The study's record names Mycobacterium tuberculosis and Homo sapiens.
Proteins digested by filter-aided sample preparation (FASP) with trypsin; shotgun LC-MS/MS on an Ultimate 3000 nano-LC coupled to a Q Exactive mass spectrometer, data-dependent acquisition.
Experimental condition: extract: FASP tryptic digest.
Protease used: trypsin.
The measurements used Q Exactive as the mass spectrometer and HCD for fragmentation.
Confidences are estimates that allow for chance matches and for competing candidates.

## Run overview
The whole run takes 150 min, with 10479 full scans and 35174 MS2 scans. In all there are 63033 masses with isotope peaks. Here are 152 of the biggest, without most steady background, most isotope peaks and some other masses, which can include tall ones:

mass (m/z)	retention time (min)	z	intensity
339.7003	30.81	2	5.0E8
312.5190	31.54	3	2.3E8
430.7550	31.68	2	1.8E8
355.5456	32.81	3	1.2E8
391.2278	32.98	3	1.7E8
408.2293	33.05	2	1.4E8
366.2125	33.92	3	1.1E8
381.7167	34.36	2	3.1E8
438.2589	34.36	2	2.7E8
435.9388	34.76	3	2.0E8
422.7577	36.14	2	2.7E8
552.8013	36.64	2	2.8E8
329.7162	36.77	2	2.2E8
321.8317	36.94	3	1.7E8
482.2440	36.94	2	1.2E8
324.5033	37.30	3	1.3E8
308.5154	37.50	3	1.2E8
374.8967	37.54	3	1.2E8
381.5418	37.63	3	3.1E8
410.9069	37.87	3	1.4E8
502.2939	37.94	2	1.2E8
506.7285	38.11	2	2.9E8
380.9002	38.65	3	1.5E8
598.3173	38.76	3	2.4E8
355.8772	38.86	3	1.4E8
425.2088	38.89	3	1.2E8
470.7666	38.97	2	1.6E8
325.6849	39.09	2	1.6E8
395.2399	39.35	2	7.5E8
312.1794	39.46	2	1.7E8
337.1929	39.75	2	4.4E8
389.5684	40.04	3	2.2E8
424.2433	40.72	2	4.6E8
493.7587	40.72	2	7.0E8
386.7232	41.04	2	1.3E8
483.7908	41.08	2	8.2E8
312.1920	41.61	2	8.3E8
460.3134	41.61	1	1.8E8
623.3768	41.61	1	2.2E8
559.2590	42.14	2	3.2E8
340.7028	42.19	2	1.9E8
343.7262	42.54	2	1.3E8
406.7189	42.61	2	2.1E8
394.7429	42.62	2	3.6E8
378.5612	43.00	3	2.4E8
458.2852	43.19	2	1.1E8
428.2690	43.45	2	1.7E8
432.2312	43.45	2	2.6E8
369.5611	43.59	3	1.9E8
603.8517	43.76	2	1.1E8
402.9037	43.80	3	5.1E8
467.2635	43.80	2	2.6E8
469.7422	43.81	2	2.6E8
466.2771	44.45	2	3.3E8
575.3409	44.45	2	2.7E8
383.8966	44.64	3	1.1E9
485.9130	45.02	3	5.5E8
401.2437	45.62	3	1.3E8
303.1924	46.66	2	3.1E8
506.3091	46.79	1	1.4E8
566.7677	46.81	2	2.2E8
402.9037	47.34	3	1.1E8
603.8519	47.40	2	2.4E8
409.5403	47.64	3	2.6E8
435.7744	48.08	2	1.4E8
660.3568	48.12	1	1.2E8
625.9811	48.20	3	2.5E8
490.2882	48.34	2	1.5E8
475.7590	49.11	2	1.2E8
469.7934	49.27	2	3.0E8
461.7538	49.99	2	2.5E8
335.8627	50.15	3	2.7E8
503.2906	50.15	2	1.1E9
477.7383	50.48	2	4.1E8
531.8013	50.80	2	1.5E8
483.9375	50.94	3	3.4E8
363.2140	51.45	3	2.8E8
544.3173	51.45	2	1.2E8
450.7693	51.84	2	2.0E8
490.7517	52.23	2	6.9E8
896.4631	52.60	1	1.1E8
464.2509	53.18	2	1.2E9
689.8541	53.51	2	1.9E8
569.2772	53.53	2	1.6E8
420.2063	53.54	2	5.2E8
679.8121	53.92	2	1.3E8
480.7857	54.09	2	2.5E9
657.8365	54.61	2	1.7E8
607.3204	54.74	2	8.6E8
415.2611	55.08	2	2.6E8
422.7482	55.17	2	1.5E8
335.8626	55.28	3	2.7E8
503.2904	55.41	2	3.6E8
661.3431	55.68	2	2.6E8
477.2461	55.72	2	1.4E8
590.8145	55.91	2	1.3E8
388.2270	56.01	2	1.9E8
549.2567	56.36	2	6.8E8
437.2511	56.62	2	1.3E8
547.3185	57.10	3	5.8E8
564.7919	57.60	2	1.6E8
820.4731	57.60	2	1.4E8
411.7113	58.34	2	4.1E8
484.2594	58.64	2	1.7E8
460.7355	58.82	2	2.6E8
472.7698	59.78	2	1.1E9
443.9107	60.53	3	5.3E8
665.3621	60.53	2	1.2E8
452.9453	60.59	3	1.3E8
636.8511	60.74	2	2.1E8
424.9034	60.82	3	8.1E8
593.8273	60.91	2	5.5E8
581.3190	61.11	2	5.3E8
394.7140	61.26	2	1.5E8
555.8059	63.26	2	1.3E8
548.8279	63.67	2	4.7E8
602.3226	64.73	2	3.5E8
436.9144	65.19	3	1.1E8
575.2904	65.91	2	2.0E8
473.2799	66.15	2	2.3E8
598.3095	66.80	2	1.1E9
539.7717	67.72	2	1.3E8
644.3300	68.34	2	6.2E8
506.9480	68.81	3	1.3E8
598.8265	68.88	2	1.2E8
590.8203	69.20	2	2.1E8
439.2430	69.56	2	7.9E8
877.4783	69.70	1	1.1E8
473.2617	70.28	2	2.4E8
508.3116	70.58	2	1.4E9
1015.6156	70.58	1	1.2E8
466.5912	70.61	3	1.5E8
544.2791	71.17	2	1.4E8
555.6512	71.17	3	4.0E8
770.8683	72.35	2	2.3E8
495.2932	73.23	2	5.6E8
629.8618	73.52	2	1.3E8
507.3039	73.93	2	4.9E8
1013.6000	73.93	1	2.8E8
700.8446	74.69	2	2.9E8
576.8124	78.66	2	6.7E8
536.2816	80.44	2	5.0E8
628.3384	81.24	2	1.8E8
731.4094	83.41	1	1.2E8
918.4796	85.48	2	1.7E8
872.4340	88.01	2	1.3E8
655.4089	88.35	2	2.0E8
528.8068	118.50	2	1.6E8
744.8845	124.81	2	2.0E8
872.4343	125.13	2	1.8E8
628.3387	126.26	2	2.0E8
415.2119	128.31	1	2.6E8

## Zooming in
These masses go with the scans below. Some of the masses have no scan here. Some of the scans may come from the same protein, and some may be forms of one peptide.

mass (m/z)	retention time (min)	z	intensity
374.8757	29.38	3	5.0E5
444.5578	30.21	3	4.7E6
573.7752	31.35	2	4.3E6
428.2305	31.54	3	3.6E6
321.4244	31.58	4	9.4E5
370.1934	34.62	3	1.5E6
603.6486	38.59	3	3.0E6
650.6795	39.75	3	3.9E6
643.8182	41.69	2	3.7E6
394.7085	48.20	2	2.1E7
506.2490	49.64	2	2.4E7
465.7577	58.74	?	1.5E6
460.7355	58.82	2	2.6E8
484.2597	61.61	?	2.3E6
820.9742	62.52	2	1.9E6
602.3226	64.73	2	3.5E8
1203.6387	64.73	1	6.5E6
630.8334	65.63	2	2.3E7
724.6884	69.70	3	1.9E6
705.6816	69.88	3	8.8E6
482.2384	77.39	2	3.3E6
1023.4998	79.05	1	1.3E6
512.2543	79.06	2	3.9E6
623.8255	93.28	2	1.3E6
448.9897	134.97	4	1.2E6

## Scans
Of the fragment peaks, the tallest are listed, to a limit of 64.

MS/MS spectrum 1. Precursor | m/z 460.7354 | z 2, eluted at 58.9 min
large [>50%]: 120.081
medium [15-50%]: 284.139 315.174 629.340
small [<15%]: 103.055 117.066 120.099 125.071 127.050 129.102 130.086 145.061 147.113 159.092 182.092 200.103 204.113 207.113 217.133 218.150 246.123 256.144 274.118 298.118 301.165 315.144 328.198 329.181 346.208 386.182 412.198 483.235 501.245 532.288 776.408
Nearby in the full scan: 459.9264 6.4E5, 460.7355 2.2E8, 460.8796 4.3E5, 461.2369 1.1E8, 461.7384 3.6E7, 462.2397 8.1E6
Assignments:
- 117.066: a2+
- 120.081: immonium F
- 127.050: b2-H2O+
- 129.102: y1-H2O+
- 130.086: y1-NH3+
- 145.061: b2+
- 147.113: y1+
- 159.092: immonium W
- 200.103: internal QA
- 218.150: y2+
- 256.144: internal PW-CO
- 274.118: b3-H2O+
- 284.139: internal PW
- 315.144: internal WQ
- 315.174: y5++
- 328.198: y3-H2O+
- 329.181: y3-NH3+
- 346.208: y3+
- 386.182: internal WQA
- 412.198: internal PWQ
- 483.235: internal PWQA
- 532.288: y4+
- 629.340: y5+
- 776.408: y6+
Top hit: GSFPWQAK
Posterior probability: 0.99
Alternatives: none

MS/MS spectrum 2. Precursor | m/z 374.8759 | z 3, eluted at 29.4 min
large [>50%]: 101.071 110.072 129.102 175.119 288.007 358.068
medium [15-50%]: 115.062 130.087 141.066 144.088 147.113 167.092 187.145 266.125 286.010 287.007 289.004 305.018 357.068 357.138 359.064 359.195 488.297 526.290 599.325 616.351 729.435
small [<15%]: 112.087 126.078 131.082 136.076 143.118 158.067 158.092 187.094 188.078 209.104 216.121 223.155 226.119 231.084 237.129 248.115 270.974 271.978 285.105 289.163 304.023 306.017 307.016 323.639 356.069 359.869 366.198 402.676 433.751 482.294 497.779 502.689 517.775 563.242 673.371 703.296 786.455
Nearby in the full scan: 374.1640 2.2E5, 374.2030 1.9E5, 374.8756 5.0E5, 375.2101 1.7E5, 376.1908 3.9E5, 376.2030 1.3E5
Assignments:
- 101.071: a2+
- 110.072: immonium H
- 112.087: immonium R-NH3
- 158.092: y1-NH3+
- 175.119: y1+
- 488.297: y5+
- 497.779: y9++
- 517.775: y10-NH3++
- 526.290: y10++
- 599.325: y6-NH3+
- 616.351: y6+
- 729.435: y7+
Top hit: AGAH(cam)LQGGAKR
Posterior probability: 0.55
Alternatives: (cam)-AGAHLQGGAKR, 0.15
Same sequence; the site is what is uncertain.

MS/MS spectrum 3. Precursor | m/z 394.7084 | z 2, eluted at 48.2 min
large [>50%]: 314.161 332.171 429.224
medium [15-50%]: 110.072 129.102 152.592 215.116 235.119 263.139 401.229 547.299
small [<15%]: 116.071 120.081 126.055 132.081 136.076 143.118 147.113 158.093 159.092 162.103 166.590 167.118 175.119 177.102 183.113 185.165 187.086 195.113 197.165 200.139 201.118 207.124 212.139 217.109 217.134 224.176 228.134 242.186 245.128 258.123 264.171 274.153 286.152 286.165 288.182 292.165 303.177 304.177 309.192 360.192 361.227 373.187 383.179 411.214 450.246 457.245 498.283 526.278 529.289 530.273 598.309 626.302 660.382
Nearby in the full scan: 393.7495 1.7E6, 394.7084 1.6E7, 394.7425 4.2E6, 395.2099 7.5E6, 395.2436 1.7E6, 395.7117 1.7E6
Assignments:
- 110.072: immonium H
- 120.081: immonium F
- 167.118: internal PP-CO
- 195.113: internal PP
- 207.124: a2+
- 215.116: b4++
- 217.109: b2-H2O+
- 235.119: b2+
- 245.128: y2-H2O+
- 263.139: y2+
- 292.165: internal PPP
- 304.177: a3+
- 314.161: b3-H2O+
- 332.171: b3+
- 360.192: y3+
- 401.229: a4+
- 411.214: b4-H2O+
- 429.224: b4+
- 457.245: y4+
- 498.283: a5+
- 526.278: b5+
Top hit: HPPPPPF
Posterior probability: 0.75
Alternatives: none

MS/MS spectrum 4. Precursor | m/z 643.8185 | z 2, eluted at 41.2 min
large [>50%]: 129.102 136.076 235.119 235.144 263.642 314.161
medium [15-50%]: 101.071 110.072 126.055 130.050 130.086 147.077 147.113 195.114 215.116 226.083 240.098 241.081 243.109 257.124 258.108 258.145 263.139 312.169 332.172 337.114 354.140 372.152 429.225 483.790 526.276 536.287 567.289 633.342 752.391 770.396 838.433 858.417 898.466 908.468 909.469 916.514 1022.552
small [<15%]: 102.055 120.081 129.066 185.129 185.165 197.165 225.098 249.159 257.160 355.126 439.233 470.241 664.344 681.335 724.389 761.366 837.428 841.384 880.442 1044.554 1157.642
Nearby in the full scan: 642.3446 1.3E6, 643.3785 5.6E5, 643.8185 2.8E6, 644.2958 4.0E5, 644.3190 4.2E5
Assignments:
- 101.071: immonium Q
- 110.072: immonium H
- 120.081: immonium F
- 129.066: y1-H2O+
- 130.050: y1-NH3+
- 147.077: y1+
- 195.114: internal PP
- 215.116: internal QN-CO
- 235.119: b2+
- 243.109: internal QN
- 257.124: y2-H2O+
- 258.108: y2-NH3+
- 263.642: b5++
- 312.169: b6++
- 314.161: b3-H2O+
- 332.172: b3+
- 372.152: y3-NH3+
- 429.225: b4+
- 439.233: internal PPPF
- 470.241: internal PPFQ
- 526.276: b5+
- 536.287: internal PPPPF
- 567.289: internal PPPFQ
- 633.342: internal PPPPPF
- 664.344: internal PPPPFQ
- 681.335: internal PPPFQN
- 752.391: b7-H2O+
- 761.366: y6+
- 770.396: b7+
- 841.384: y7-NH3+
- 858.417: y7+
- 880.442: b8-H2O+
- 898.466: b8+
Top hit: HPPPPPFQNQQ
Posterior probability: 0.99
Alternatives: none

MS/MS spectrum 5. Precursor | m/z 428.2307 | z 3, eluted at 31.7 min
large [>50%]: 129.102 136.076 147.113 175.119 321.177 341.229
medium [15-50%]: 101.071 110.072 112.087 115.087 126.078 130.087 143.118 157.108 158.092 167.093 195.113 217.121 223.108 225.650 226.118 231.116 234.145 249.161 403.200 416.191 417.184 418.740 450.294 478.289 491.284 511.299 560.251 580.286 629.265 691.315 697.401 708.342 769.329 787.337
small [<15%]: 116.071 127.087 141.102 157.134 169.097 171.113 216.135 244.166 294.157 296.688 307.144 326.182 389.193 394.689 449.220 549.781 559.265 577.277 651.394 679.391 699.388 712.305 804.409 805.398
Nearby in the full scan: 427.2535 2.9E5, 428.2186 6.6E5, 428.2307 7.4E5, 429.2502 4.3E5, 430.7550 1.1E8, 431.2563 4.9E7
Assignments:
- 101.071: immonium Q
- 110.072: immonium H
- 112.087: immonium R-NH3
- 136.076: immonium Y
- 157.108: y1-H2O+
- 157.134: a2+
- 158.092: y1-NH3+
- 175.119: y1+
- 341.229: b3+
- 394.689: y6-NH3++
- 403.200: y6++
- 450.294: a4+
- 478.289: b4+
- 549.781: y8++
- 580.286: y4+
- 691.315: y5-NH3+
- 708.342: y5+
- 805.398: y6+
Top hit: AIRHPQYNQR
Posterior probability: 0.99
Alternatives: none

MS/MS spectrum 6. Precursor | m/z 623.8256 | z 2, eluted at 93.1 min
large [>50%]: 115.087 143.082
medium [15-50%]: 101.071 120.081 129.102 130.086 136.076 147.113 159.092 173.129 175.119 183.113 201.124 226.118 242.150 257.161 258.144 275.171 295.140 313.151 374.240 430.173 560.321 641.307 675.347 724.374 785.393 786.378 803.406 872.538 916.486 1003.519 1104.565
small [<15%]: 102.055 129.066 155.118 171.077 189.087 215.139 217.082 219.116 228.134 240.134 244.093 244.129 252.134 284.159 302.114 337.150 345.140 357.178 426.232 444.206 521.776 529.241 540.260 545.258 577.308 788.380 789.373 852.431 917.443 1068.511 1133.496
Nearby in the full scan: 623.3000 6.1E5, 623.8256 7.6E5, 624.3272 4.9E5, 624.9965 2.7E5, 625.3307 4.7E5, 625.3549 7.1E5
Assignments:
- 101.071: immonium Q
- 115.087: a1+
- 129.102: y1-H2O+
- 130.086: y1-NH3+
- 143.082: b1+
- 147.113: y1+
- 159.092: immonium W
- 171.077: internal TS-H2O
- 173.129: internal SI-CO
- 183.113: internal SI-H2O
- 189.087: internal TS
- 201.124: internal SI
- 226.118: b2-H2O+
- 228.134: internal VQ
- 242.150: internal IQ
- 244.093: internal QD
- 244.129: b2+
- 257.161: y2-H2O+
- 258.144: y2-NH3+
- 275.171: y2+
- 302.114: internal DW
- 313.151: b3-H2O+
- 357.178: internal IQD
- 374.240: y3+
- 426.232: b4-H2O+
- 430.173: internal QDW
- 444.206: internal SIQD
- 529.241: internal QDWV
- 560.321: y4+
- 675.347: y5+
- 785.393: y6-H2O+
- 786.378: y6-NH3+
- 803.406: y6+
- 916.486: y7+
- 1003.519: y8+
- 1104.565: y9+
Top hit: (carb)-VTSIQDWVQK
Posterior probability: 0.90
Alternatives: none

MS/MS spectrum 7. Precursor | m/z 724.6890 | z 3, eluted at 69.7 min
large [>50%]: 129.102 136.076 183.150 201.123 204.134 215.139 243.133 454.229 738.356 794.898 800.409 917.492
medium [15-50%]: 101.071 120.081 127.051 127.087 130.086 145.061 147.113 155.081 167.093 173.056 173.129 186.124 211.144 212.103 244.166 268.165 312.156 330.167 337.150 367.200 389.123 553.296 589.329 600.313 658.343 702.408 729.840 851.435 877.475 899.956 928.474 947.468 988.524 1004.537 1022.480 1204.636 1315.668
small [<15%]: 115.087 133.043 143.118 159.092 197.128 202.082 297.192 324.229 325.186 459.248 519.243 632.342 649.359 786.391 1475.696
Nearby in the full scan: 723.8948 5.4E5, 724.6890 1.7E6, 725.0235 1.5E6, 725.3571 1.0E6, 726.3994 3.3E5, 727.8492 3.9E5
Assignments:
- 127.087: internal GP-CO
- 129.102: y1-H2O+
- 130.086: y1-NH3+
- 133.043: immonium C(cam)
- 136.076: immonium Y
- 145.061: a2+
- 147.113: y1+
- 155.081: internal GP
- 173.056: b2+
- 183.150: internal PL-CO
- 186.124: y2-H2O+
- 202.082: internal SGG
- 204.134: y2+
- 211.144: internal PL
- 212.103: internal GGP
- 268.165: internal GPL
- 324.229: internal PLL
- 325.186: y6-NH3++
- 367.200: y3+
- 389.123: internal C(cam)NN
- 454.229: y4+
- 459.248: y8++
- 553.296: y5+
- 649.359: y6-NH3+
- 658.343: y12++
- 729.840: y13-NH3++
- 738.356: y13++
- 786.391: y14-NH3++
- 794.898: y14++
- 851.435: y15++
- 899.956: y16++
- 917.492: y8+
- 928.474: y17++
- 988.524: y9+
- 1315.668: y12+
- 1475.696: y13+
Top hit: GDSGGPLLC(cam)NNVAH(cam)GIVSYGK
Posterior probability: 0.70
Alternatives: none

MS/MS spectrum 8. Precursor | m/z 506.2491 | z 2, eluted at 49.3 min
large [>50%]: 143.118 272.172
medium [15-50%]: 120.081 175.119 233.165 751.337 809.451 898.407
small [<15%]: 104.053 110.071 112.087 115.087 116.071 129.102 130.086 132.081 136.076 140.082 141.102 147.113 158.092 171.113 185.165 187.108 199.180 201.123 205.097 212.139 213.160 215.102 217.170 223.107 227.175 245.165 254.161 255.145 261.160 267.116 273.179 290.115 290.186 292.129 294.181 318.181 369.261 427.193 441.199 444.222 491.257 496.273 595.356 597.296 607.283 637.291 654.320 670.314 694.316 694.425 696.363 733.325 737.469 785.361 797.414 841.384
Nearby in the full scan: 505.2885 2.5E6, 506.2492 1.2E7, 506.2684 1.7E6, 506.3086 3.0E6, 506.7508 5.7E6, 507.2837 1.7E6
Assignments:
- 112.087: immonium R-NH3
- 120.081: immonium F
- 136.076: immonium Y
- 158.092: y1-NH3+
- 175.119: y1+
- 205.097: internal FG
- 233.165: a2+
- 254.161: y2-H2O+
- 255.145: y2-NH3+
- 261.160: b2+
- 272.172: y2+
- 290.186: a3+
- 292.129: internal FGS
- 318.181: b3+
- 427.193: y3-NH3+
- 444.222: y3+
- 607.283: y4+
- 694.316: y5+
- 733.325: y6-H2O+
- 751.337: y6+
- 898.407: y7+
Top hit: IFGSYD(cam)PR
Posterior probability: 0.75
Alternatives: none

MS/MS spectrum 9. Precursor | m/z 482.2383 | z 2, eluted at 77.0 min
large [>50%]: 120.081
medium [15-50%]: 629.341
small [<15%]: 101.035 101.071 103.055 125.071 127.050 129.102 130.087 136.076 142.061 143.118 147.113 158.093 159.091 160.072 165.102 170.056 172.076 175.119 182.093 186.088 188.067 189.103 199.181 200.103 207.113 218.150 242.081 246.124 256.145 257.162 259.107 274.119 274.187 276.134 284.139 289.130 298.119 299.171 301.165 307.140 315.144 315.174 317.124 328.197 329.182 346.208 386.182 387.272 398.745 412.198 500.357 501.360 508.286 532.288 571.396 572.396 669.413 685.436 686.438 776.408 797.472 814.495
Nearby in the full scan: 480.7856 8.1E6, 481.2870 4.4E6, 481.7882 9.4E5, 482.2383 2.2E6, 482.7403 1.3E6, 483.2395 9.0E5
Relative to scan 1, the neutral mass is about 43.01 Da heavier. Recurring here: scan 1's y1+, y2+, y3+, y4+, y5+, y5++ and y6+. Moved by the same mass: scan 1's b2+ to 188.067.
Assignments:
- 101.035: b1+
- 101.071: immonium Q
- 120.081: immonium F
- 129.102: y1-H2O+
- 130.087: y1-NH3+
- 147.113: y1+
- 159.091: immonium W
- 160.072: a2+
- 170.056: b2-H2O+
- 188.067: b2+
- 200.103: internal QA
- 218.150: y2+
- 256.145: internal PW-CO
- 284.139: internal PW
- 307.140: a3+
- 315.144: internal WQ
- 315.174: y5++
- 317.124: b3-H2O+
- 328.197: y3-H2O+
- 329.182: y3-NH3+
- 346.208: y3+
- 386.182: internal WQA
- 412.198: internal PWQ
- 532.288: y4+
- 629.341: y5+
- 776.408: y6+
Top hit: (carb)-GSFPWQAK
Posterior probability: 0.85
Alternatives: none

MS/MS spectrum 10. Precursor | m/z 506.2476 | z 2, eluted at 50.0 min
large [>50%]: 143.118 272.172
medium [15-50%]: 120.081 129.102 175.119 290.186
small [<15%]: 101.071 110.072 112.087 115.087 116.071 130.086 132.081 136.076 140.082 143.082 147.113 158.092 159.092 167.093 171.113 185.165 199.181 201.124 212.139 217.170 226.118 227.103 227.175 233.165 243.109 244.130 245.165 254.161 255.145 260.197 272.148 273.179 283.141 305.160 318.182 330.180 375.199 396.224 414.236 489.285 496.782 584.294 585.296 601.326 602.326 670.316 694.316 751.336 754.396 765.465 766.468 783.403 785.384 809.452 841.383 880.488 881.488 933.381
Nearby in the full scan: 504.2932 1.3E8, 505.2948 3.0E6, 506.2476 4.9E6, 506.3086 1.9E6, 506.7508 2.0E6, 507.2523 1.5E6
Assignments:
- 112.087: immonium R-NH3
- 120.081: immonium F
- 136.076: immonium Y
- 143.118: a1+
- 158.092: y1-NH3+
- 171.113: b1+
- 175.119: y1+
- 254.161: y2-H2O+
- 255.145: y2-NH3+
- 272.172: y2+
- 290.186: a2+
- 318.182: b2+
- 375.199: b3+
- 694.316: y6+
- 841.383: y7+
Top hit: (cam)-IFGSYDPR
Posterior probability: 0.90
Alternatives: none

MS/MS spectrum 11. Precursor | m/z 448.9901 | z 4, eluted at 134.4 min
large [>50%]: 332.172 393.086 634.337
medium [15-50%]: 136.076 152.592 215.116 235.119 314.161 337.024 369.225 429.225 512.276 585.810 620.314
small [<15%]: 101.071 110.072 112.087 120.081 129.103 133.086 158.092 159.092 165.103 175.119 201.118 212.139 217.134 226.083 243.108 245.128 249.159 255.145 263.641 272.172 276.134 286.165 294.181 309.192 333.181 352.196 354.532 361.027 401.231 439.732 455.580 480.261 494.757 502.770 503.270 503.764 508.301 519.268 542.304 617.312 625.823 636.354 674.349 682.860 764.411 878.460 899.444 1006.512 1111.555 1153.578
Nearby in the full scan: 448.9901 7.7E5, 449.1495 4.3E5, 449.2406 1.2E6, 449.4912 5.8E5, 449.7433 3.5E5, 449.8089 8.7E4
Against scan 4, the neutral mass is about 506.31 Da heavier. Shared peaks include that scan's b2+, b3+, b4+ and b5++.
Assignments:
- 101.071: immonium Q
- 110.072: immonium H
- 112.087: immonium R-NH3
- 120.081: immonium F
- 158.092: y1-NH3+
- 175.119: y1+
- 215.116: b4++
- 217.134: internal PF-CO
- 235.119: b2+
- 243.108: internal QN
- 245.128: internal PF
- 255.145: y2-NH3+
- 263.641: b5++
- 272.172: y2+
- 276.134: internal FQ
- 314.161: b3-H2O+
- 332.172: b3+
- 352.196: y3-NH3+
- 369.225: y3+
- 401.231: a4+
- 429.225: b4+
- 439.732: y7-NH3++
- 455.580: y11+++
- 503.764: y8-NH3++
- 508.301: y4-NH3+
- 512.276: y8++
- 585.810: y9++
- 625.823: y10-NH3++
- 634.337: y10++
- 636.354: y5-NH3+
- 674.349: y11-NH3++
- 682.860: y11++
- 764.411: y6-NH3+
- 878.460: y7-NH3+
- 1006.512: y8-NH3+
- 1153.578: y9-NH3+
Top hit: HPPPPPFQNQQRPPR
Posterior probability: 0.99
Alternatives: none

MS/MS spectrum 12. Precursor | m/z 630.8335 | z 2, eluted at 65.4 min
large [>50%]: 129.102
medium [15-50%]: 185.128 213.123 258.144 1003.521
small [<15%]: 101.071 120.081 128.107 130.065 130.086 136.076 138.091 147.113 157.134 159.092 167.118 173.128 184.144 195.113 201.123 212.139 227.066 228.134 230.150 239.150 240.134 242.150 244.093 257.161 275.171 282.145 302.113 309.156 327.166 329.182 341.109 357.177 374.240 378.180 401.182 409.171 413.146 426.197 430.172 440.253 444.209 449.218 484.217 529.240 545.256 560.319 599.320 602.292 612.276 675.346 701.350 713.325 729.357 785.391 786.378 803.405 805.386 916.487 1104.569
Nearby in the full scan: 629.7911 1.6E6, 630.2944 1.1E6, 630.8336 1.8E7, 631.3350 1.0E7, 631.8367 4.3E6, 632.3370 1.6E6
Compared with scan 6, this peptide measures about 14.02 Da heavier. Shared peaks include scan 6's y2+, y3+, y4+, y5+, y6+, y7+, y8+ and y9+. Moved by the same mass: that scan's b2+ to 258.144.
Assignments:
- 101.071: immonium Q
- 129.102: a1+
- 130.086: y1-NH3+
- 147.113: y1+
- 159.092: immonium W
- 173.128: internal SI-CO
- 201.123: internal SI
- 228.134: internal VQ
- 230.150: a2+
- 240.134: b2-H2O+
- 242.150: internal IQ
- 244.093: internal QD
- 257.161: y2-H2O+
- 258.144: b2+
- 275.171: y2+
- 302.113: internal DW
- 327.166: b3-H2O+
- 329.182: internal SIQ
- 357.177: internal IQD
- 374.240: y3+
- 401.182: internal DWV
- 430.172: internal QDW
- 440.253: b4-H2O+
- 444.209: internal SIQD
- 529.240: internal QDWV
- 560.319: y4+
- 675.346: y5+
- 701.350: b6+
- 785.391: y6-H2O+
- 786.378: y6-NH3+
- 803.405: y6+
- 916.487: y7+
- 1003.521: y8+
- 1104.569: y9+
Top hit: (cam)-VTSIQDWVQK
Posterior probability: 0.85
Alternatives: none

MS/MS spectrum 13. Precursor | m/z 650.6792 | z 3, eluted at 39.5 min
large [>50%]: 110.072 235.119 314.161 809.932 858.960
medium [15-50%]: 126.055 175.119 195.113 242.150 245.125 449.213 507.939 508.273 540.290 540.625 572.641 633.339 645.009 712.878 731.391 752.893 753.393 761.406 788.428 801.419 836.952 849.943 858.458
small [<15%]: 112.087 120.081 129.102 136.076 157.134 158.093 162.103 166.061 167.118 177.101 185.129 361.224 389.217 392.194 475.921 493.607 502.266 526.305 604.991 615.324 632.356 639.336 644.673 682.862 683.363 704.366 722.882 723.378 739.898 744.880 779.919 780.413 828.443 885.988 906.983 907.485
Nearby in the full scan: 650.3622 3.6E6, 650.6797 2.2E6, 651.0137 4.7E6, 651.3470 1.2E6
Assignments:
- 110.072: immonium H
- 112.087: immonium R-NH3
- 120.081: immonium F
- 158.093: y1-NH3+
- 167.118: internal PP-CO
- 175.119: y1+
- 195.113: internal PP
- 235.119: b2+
- 314.161: b3-H2O+
- 389.217: internal PPPP
- 526.305: y4+
- 540.290: y13+++
- 540.625: y13+++ isotope
- 572.641: y14+++
- 604.991: y15+++
- 633.339: internal PPPPPF
- 644.673: precursor-H2O+++
- 645.009: precursor-NH3+++
- 704.366: y11-NH3++
- 712.878: y11++
- 752.893: y12-NH3++
- 753.393: y12-NH3++ isotope
- 761.406: y12++
- 801.419: y13-NH3++
- 809.932: y13++
- 849.943: y14-NH3++
- 858.458: y14++
- 858.960: y14++ isotope
- 906.983: y15++
- 907.485: y15++ isotope
Top hit: HPPPPPFQNQQRPPR(cit)R
Posterior probability: 0.45
Alternatives: HPPPPPFQ(deam)NQQRPPRR, 0.15; HPPPPPFQN(deam)QQRPPRR, 0.10; HPPPPPFQNQ(deam)QRPPRR, 0.10
Same sequence; the site is what is uncertain.

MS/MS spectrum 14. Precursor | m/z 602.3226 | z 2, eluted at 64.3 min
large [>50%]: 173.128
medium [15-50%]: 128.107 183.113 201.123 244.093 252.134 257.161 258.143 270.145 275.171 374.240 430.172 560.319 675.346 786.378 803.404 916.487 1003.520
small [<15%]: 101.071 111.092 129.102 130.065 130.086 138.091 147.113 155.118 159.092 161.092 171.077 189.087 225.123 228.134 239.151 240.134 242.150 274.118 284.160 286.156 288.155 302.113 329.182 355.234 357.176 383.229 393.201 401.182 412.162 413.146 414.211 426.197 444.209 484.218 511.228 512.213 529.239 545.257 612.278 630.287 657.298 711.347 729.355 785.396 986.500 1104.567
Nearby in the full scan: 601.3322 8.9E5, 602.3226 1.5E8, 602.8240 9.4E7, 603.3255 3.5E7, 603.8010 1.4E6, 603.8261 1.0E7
Relative to scan 12, this peptide measures about 57.02 Da lighter. The peaks in common include that scan's y2+, y3+, y4+, y5+, y6+, y7+, y8+ and y9+. Moved by the same mass: scan 12's b2+ to 201.123.
Assignments:
- 101.071: immonium Q
- 129.102: y1-H2O+
- 130.086: y1-NH3+
- 147.113: y1+
- 159.092: immonium W
- 161.092: internal TS-CO
- 171.077: internal TS-H2O
- 173.128: a2+
- 183.113: b2-H2O+
- 189.087: internal TS
- 201.123: b2+
- 228.134: internal VQ
- 242.150: internal IQ
- 244.093: internal QD
- 257.161: y2-H2O+
- 258.143: y2-NH3+
- 270.145: b3-H2O+
- 274.118: internal DW-CO
- 275.171: y2+
- 286.156: internal WV
- 288.155: b3+
- 302.113: internal DW
- 329.182: internal SIQ
- 357.176: internal IQD
- 374.240: y3+
- 383.229: b4-H2O+
- 393.201: y6-H2O++
- 401.182: internal DWV
- 414.211: internal WVQ
- 430.172: internal QDW
- 444.209: internal SIQD
- 529.239: internal QDWV
- 560.319: y4+
- 675.346: y5+
- 785.396: y6-H2O+
- 786.378: y6-NH3+
- 803.404: y6+
- 916.487: y7+
- 986.500: y8-NH3+
- 1003.520: y8+
- 1104.567: y9+
Top hit: VTSIQDWVQK
Posterior probability: 0.99
Alternatives: none

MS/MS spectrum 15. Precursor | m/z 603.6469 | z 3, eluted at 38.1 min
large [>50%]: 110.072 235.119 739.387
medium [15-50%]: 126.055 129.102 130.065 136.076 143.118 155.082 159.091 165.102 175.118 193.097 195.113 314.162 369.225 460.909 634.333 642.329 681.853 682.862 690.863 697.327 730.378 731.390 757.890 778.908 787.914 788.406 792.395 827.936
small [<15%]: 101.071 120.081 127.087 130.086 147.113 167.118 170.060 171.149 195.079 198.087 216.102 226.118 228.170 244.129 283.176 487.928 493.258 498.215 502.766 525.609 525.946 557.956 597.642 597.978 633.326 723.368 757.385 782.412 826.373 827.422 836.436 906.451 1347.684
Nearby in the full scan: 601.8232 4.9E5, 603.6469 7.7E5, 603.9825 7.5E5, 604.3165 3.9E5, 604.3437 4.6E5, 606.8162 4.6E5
Relative to scan 11, the neutral mass is about 15.99 Da heavier. The peaks in common include that scan's b2+, y1+, y3+, y10++ and y11++.
Assignments:
- 101.071: immonium Q
- 110.072: immonium H
- 120.081: immonium F
- 175.118: y1+
- 235.119: b2+
- 314.162: b3-H2O+
- 369.225: y3+
- 493.258: y12+++
- 525.609: y13+++
- 525.946: y13+++ isotope
- 597.642: precursor-H2O+++
- 597.978: precursor-NH3+++
- 634.333: y10++
- 682.862: y11++
- 697.327: internal P(ox)PPFQN
- 739.387: y12++
- 787.914: y13++
- 827.936: y14-NH3++
- 836.436: y14++
- 1347.684: y11-NH3+
Top hit: HPPP(ox)PPFQNQQRPPR
Posterior probability: 0.55
Alternatives: HPP(ox)PPPFQNQQRPPR, 0.15
Same sequence; the site is what is uncertain.

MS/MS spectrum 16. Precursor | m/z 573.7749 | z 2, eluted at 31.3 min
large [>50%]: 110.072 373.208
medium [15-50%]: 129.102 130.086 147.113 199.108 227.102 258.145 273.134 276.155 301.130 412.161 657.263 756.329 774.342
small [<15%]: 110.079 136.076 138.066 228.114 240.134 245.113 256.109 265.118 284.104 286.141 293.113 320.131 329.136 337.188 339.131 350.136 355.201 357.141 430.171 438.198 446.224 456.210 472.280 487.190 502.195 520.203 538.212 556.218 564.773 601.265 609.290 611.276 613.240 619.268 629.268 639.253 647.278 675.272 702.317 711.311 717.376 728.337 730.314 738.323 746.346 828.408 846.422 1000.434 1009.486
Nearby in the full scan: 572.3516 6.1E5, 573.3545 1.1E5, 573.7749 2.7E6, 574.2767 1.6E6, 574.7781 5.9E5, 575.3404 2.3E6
Assignments:
- 110.072: immonium H
- 129.102: y1-H2O+
- 130.086: y1-NH3+
- 136.076: immonium Y
- 147.113: y1+
- 199.108: internal PE-CO
- 227.102: internal PE
- 258.145: y2-H2O+
- 265.118: internal YE-CO
- 273.134: a2+
- 276.155: y2+
- 293.113: internal YE
- 301.130: b2+
- 329.136: b6-H2O++
- 350.136: internal YEG
- 355.201: y3-H2O+
- 373.208: y3+
- 412.161: b3-H2O+
- 430.171: b3+
- 472.280: y4+
- 487.190: b4+
- 556.218: b5-H2O+
- 564.773: precursor-H2O++
- 647.278: a6+
- 657.263: b6-H2O+
- 675.272: b6+
- 717.376: y7+
- 746.346: a7+
- 756.329: b7-H2O+
- 774.342: b7+
- 828.408: y8-H2O+
- 846.422: y8+
- 1000.434: b9+
- 1009.486: y9+
Top hit: HYEGSTVPEK
Posterior probability: 0.99
Alternatives: none

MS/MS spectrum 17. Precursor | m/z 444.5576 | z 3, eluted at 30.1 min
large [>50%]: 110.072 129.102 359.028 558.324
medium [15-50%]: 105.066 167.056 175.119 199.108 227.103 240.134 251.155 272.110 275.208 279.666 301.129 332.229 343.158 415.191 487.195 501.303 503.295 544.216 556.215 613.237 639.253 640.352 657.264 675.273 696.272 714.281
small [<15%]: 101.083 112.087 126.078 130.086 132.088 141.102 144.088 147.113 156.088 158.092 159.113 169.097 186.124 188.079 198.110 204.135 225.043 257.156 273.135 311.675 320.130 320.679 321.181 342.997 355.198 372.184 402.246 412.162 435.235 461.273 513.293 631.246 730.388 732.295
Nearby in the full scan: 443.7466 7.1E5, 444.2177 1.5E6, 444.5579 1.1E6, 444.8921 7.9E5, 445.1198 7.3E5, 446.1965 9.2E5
Assignments:
- 110.072: immonium H
- 129.102: y1-H2O+
- 130.086: y1-NH3+
- 147.113: y1+
- 273.135: a2+
- 275.208: y2+
- 279.666: y4++
- 301.129: b2+
- 412.162: b3-H2O+
- 461.273: y3+
- 487.195: b4+
- 556.215: b5-H2O+
- 558.324: y4+
- 657.264: b6-H2O+
- 675.273: b6+
Top hit: HYEGSTVPE(cam)KK
Posterior probability: 0.35
Alternatives: HYE(cam)GSTVPEKK, 0.25; HYEGSTVPEK(cam)K, 0.15
Same sequence; the site is what is uncertain.

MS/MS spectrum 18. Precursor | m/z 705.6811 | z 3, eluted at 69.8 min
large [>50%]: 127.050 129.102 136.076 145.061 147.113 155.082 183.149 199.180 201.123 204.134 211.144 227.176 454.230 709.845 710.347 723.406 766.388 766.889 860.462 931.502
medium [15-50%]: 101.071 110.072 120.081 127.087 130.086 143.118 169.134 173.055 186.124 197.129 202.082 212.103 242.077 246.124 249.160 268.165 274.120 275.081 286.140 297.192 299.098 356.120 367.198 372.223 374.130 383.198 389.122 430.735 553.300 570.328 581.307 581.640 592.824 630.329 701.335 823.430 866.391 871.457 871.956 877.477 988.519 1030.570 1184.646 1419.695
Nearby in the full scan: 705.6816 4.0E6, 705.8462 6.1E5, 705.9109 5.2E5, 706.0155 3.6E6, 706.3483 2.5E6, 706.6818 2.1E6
Assignments:
- 110.072: immonium H
- 127.087: internal GP-CO
- 129.102: y1-H2O+
- 130.086: y1-NH3+
- 136.076: immonium Y
- 145.061: a2+
- 147.113: y1+
- 155.082: internal GP
- 173.055: b2+
- 183.149: internal PL-CO
- 186.124: y2-H2O+
- 199.180: internal LL-CO
- 202.082: internal SGG
- 204.134: y2+
- 211.144: internal PL
- 212.103: internal GGP
- 227.176: internal LL
- 242.077: b3-H2O+
- 268.165: internal GPL
- 274.120: internal LC(cam)
- 275.081: internal C(cam)N
- 299.098: b4-H2O+
- 356.120: b5-H2O+
- 367.198: y3+
- 374.130: b5+
- 389.122: internal C(cam)NN
- 430.735: y8++
- 454.230: y4+
- 553.300: y5+
- 701.335: y13-NH3++
- 709.845: y13++
- 710.347: y13++ isotope
- 723.406: y7+
- 766.388: y14++
- 766.889: y14++ isotope
- 860.462: y8+
- 871.457: y16++
- 871.956: y16++ isotope
- 931.502: y9+
- 1030.570: y10+
Top hit: GDSGGPLLC(cam)NNVAHGIVSYGK
Posterior probability: 0.99
Alternatives: none

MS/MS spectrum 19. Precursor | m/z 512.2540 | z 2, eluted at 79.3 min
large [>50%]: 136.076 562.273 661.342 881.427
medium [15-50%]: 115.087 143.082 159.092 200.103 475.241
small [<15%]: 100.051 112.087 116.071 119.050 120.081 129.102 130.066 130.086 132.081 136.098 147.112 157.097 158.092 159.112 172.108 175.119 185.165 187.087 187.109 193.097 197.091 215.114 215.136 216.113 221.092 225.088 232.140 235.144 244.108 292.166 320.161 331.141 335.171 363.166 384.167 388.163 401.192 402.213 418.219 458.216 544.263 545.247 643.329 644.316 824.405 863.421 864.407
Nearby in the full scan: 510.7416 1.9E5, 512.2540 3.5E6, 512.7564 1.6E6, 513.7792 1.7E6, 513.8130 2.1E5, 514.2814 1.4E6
Assignments:
- 112.087: immonium R-NH3
- 115.087: a1+
- 136.076: immonium Y
- 143.082: b1+
- 158.092: y1-NH3+
- 159.092: immonium W
- 159.112: internal VS-CO
- 172.108: a2+
- 175.119: y1+
- 187.109: internal VS
- 193.097: internal GY-CO
- 200.103: b2+
- 215.114: y2-NH3+
- 216.113: internal GW-CO
- 221.092: internal GY
- 232.140: y2+
- 244.108: internal GW
- 320.161: internal GYV
- 331.141: internal SGW
- 335.171: a3+
- 363.166: b3+
- 388.163: internal SGWG
- 401.192: y3-NH3+
- 418.219: y3+
- 458.216: y4-NH3+
- 475.241: y4+
- 544.263: y5-H2O+
- 545.247: y5-NH3+
- 562.273: y5+
- 643.329: y6-H2O+
- 644.316: y6-NH3+
- 661.342: y6+
- 824.405: y7+
- 863.421: y8-H2O+
- 864.407: y8-NH3+
- 881.427: y8+
Top hit: (carb)-VGYVSGWGR
Posterior probability: 0.85
Alternatives: none

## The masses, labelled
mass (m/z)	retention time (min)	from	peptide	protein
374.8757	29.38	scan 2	AGAH(cam)LQGGAKR (uncertain)	GAPDH, if the peptide is right
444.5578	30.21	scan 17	HYEGSTVPE(cam)KK (only a guess)	HP, if the peptide is right
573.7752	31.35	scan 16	HYEGSTVPEK	HP
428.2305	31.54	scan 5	AIRHPQYNQR	CTSG
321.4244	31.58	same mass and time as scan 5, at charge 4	AIRHPQYNQR	CTSG
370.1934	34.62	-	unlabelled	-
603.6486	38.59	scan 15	HPPP(ox)PPFQNQQRPPR (uncertain)	PRR4, if the peptide is right
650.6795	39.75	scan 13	HPPPPPFQNQQRPPR(cit)R (only a guess)	PRR4, if the peptide is right
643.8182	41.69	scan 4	HPPPPPFQNQQ	PRR4
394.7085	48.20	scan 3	HPPPPPF (uncertain)	PRR4, if the peptide is right
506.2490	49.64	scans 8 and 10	(cam)-IFGSYDPR	CTSG
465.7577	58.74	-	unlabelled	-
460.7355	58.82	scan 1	GSFPWQAK	HP (or a close relative)
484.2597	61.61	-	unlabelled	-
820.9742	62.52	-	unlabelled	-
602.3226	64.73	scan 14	VTSIQDWVQK	HP
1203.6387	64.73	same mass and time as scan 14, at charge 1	VTSIQDWVQK	HP
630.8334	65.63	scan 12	(cam)-VTSIQDWVQK	HP
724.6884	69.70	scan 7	GDSGGPLLC(cam)NNVAH(cam)GIVSYGK (uncertain)	CTSG, if the peptide is right
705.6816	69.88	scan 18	GDSGGPLLC(cam)NNVAHGIVSYGK	CTSG
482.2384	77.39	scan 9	(carb)-GSFPWQAK	HP (or a close relative)
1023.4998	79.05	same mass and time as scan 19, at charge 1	(carb)-VGYVSGWGR	HP
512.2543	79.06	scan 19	(carb)-VGYVSGWGR	HP
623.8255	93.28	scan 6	(carb)-VTSIQDWVQK	HP
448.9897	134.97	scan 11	HPPPPPFQNQQRPPR	PRR4

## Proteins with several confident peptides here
- Scans 1, 6, 9, 12, 14, 16 and 19: 4 peptides of Haptoglobin (HP, P00738). These scans cover residues 171-178, 278-286, 312-321 and 392-401 of its 406 residues. 1 of the peptides could also come from a close relative. Scan 17 may belong here too.
- Scans 4 and 11: 2 peptides of Proline-rich protein 4 (PRR4, Q16378). These scans cover residues 82-96 of its 134 residues. Scans 3, 13 and 15 may belong here too.
- Scans 5, 10 and 18: 3 peptides of Cathepsin G (CTSG, P08311). These scans cover residues 94-103, 175-182 and 199-219 of its 255 residues. Scans 7 and 8 may belong here too.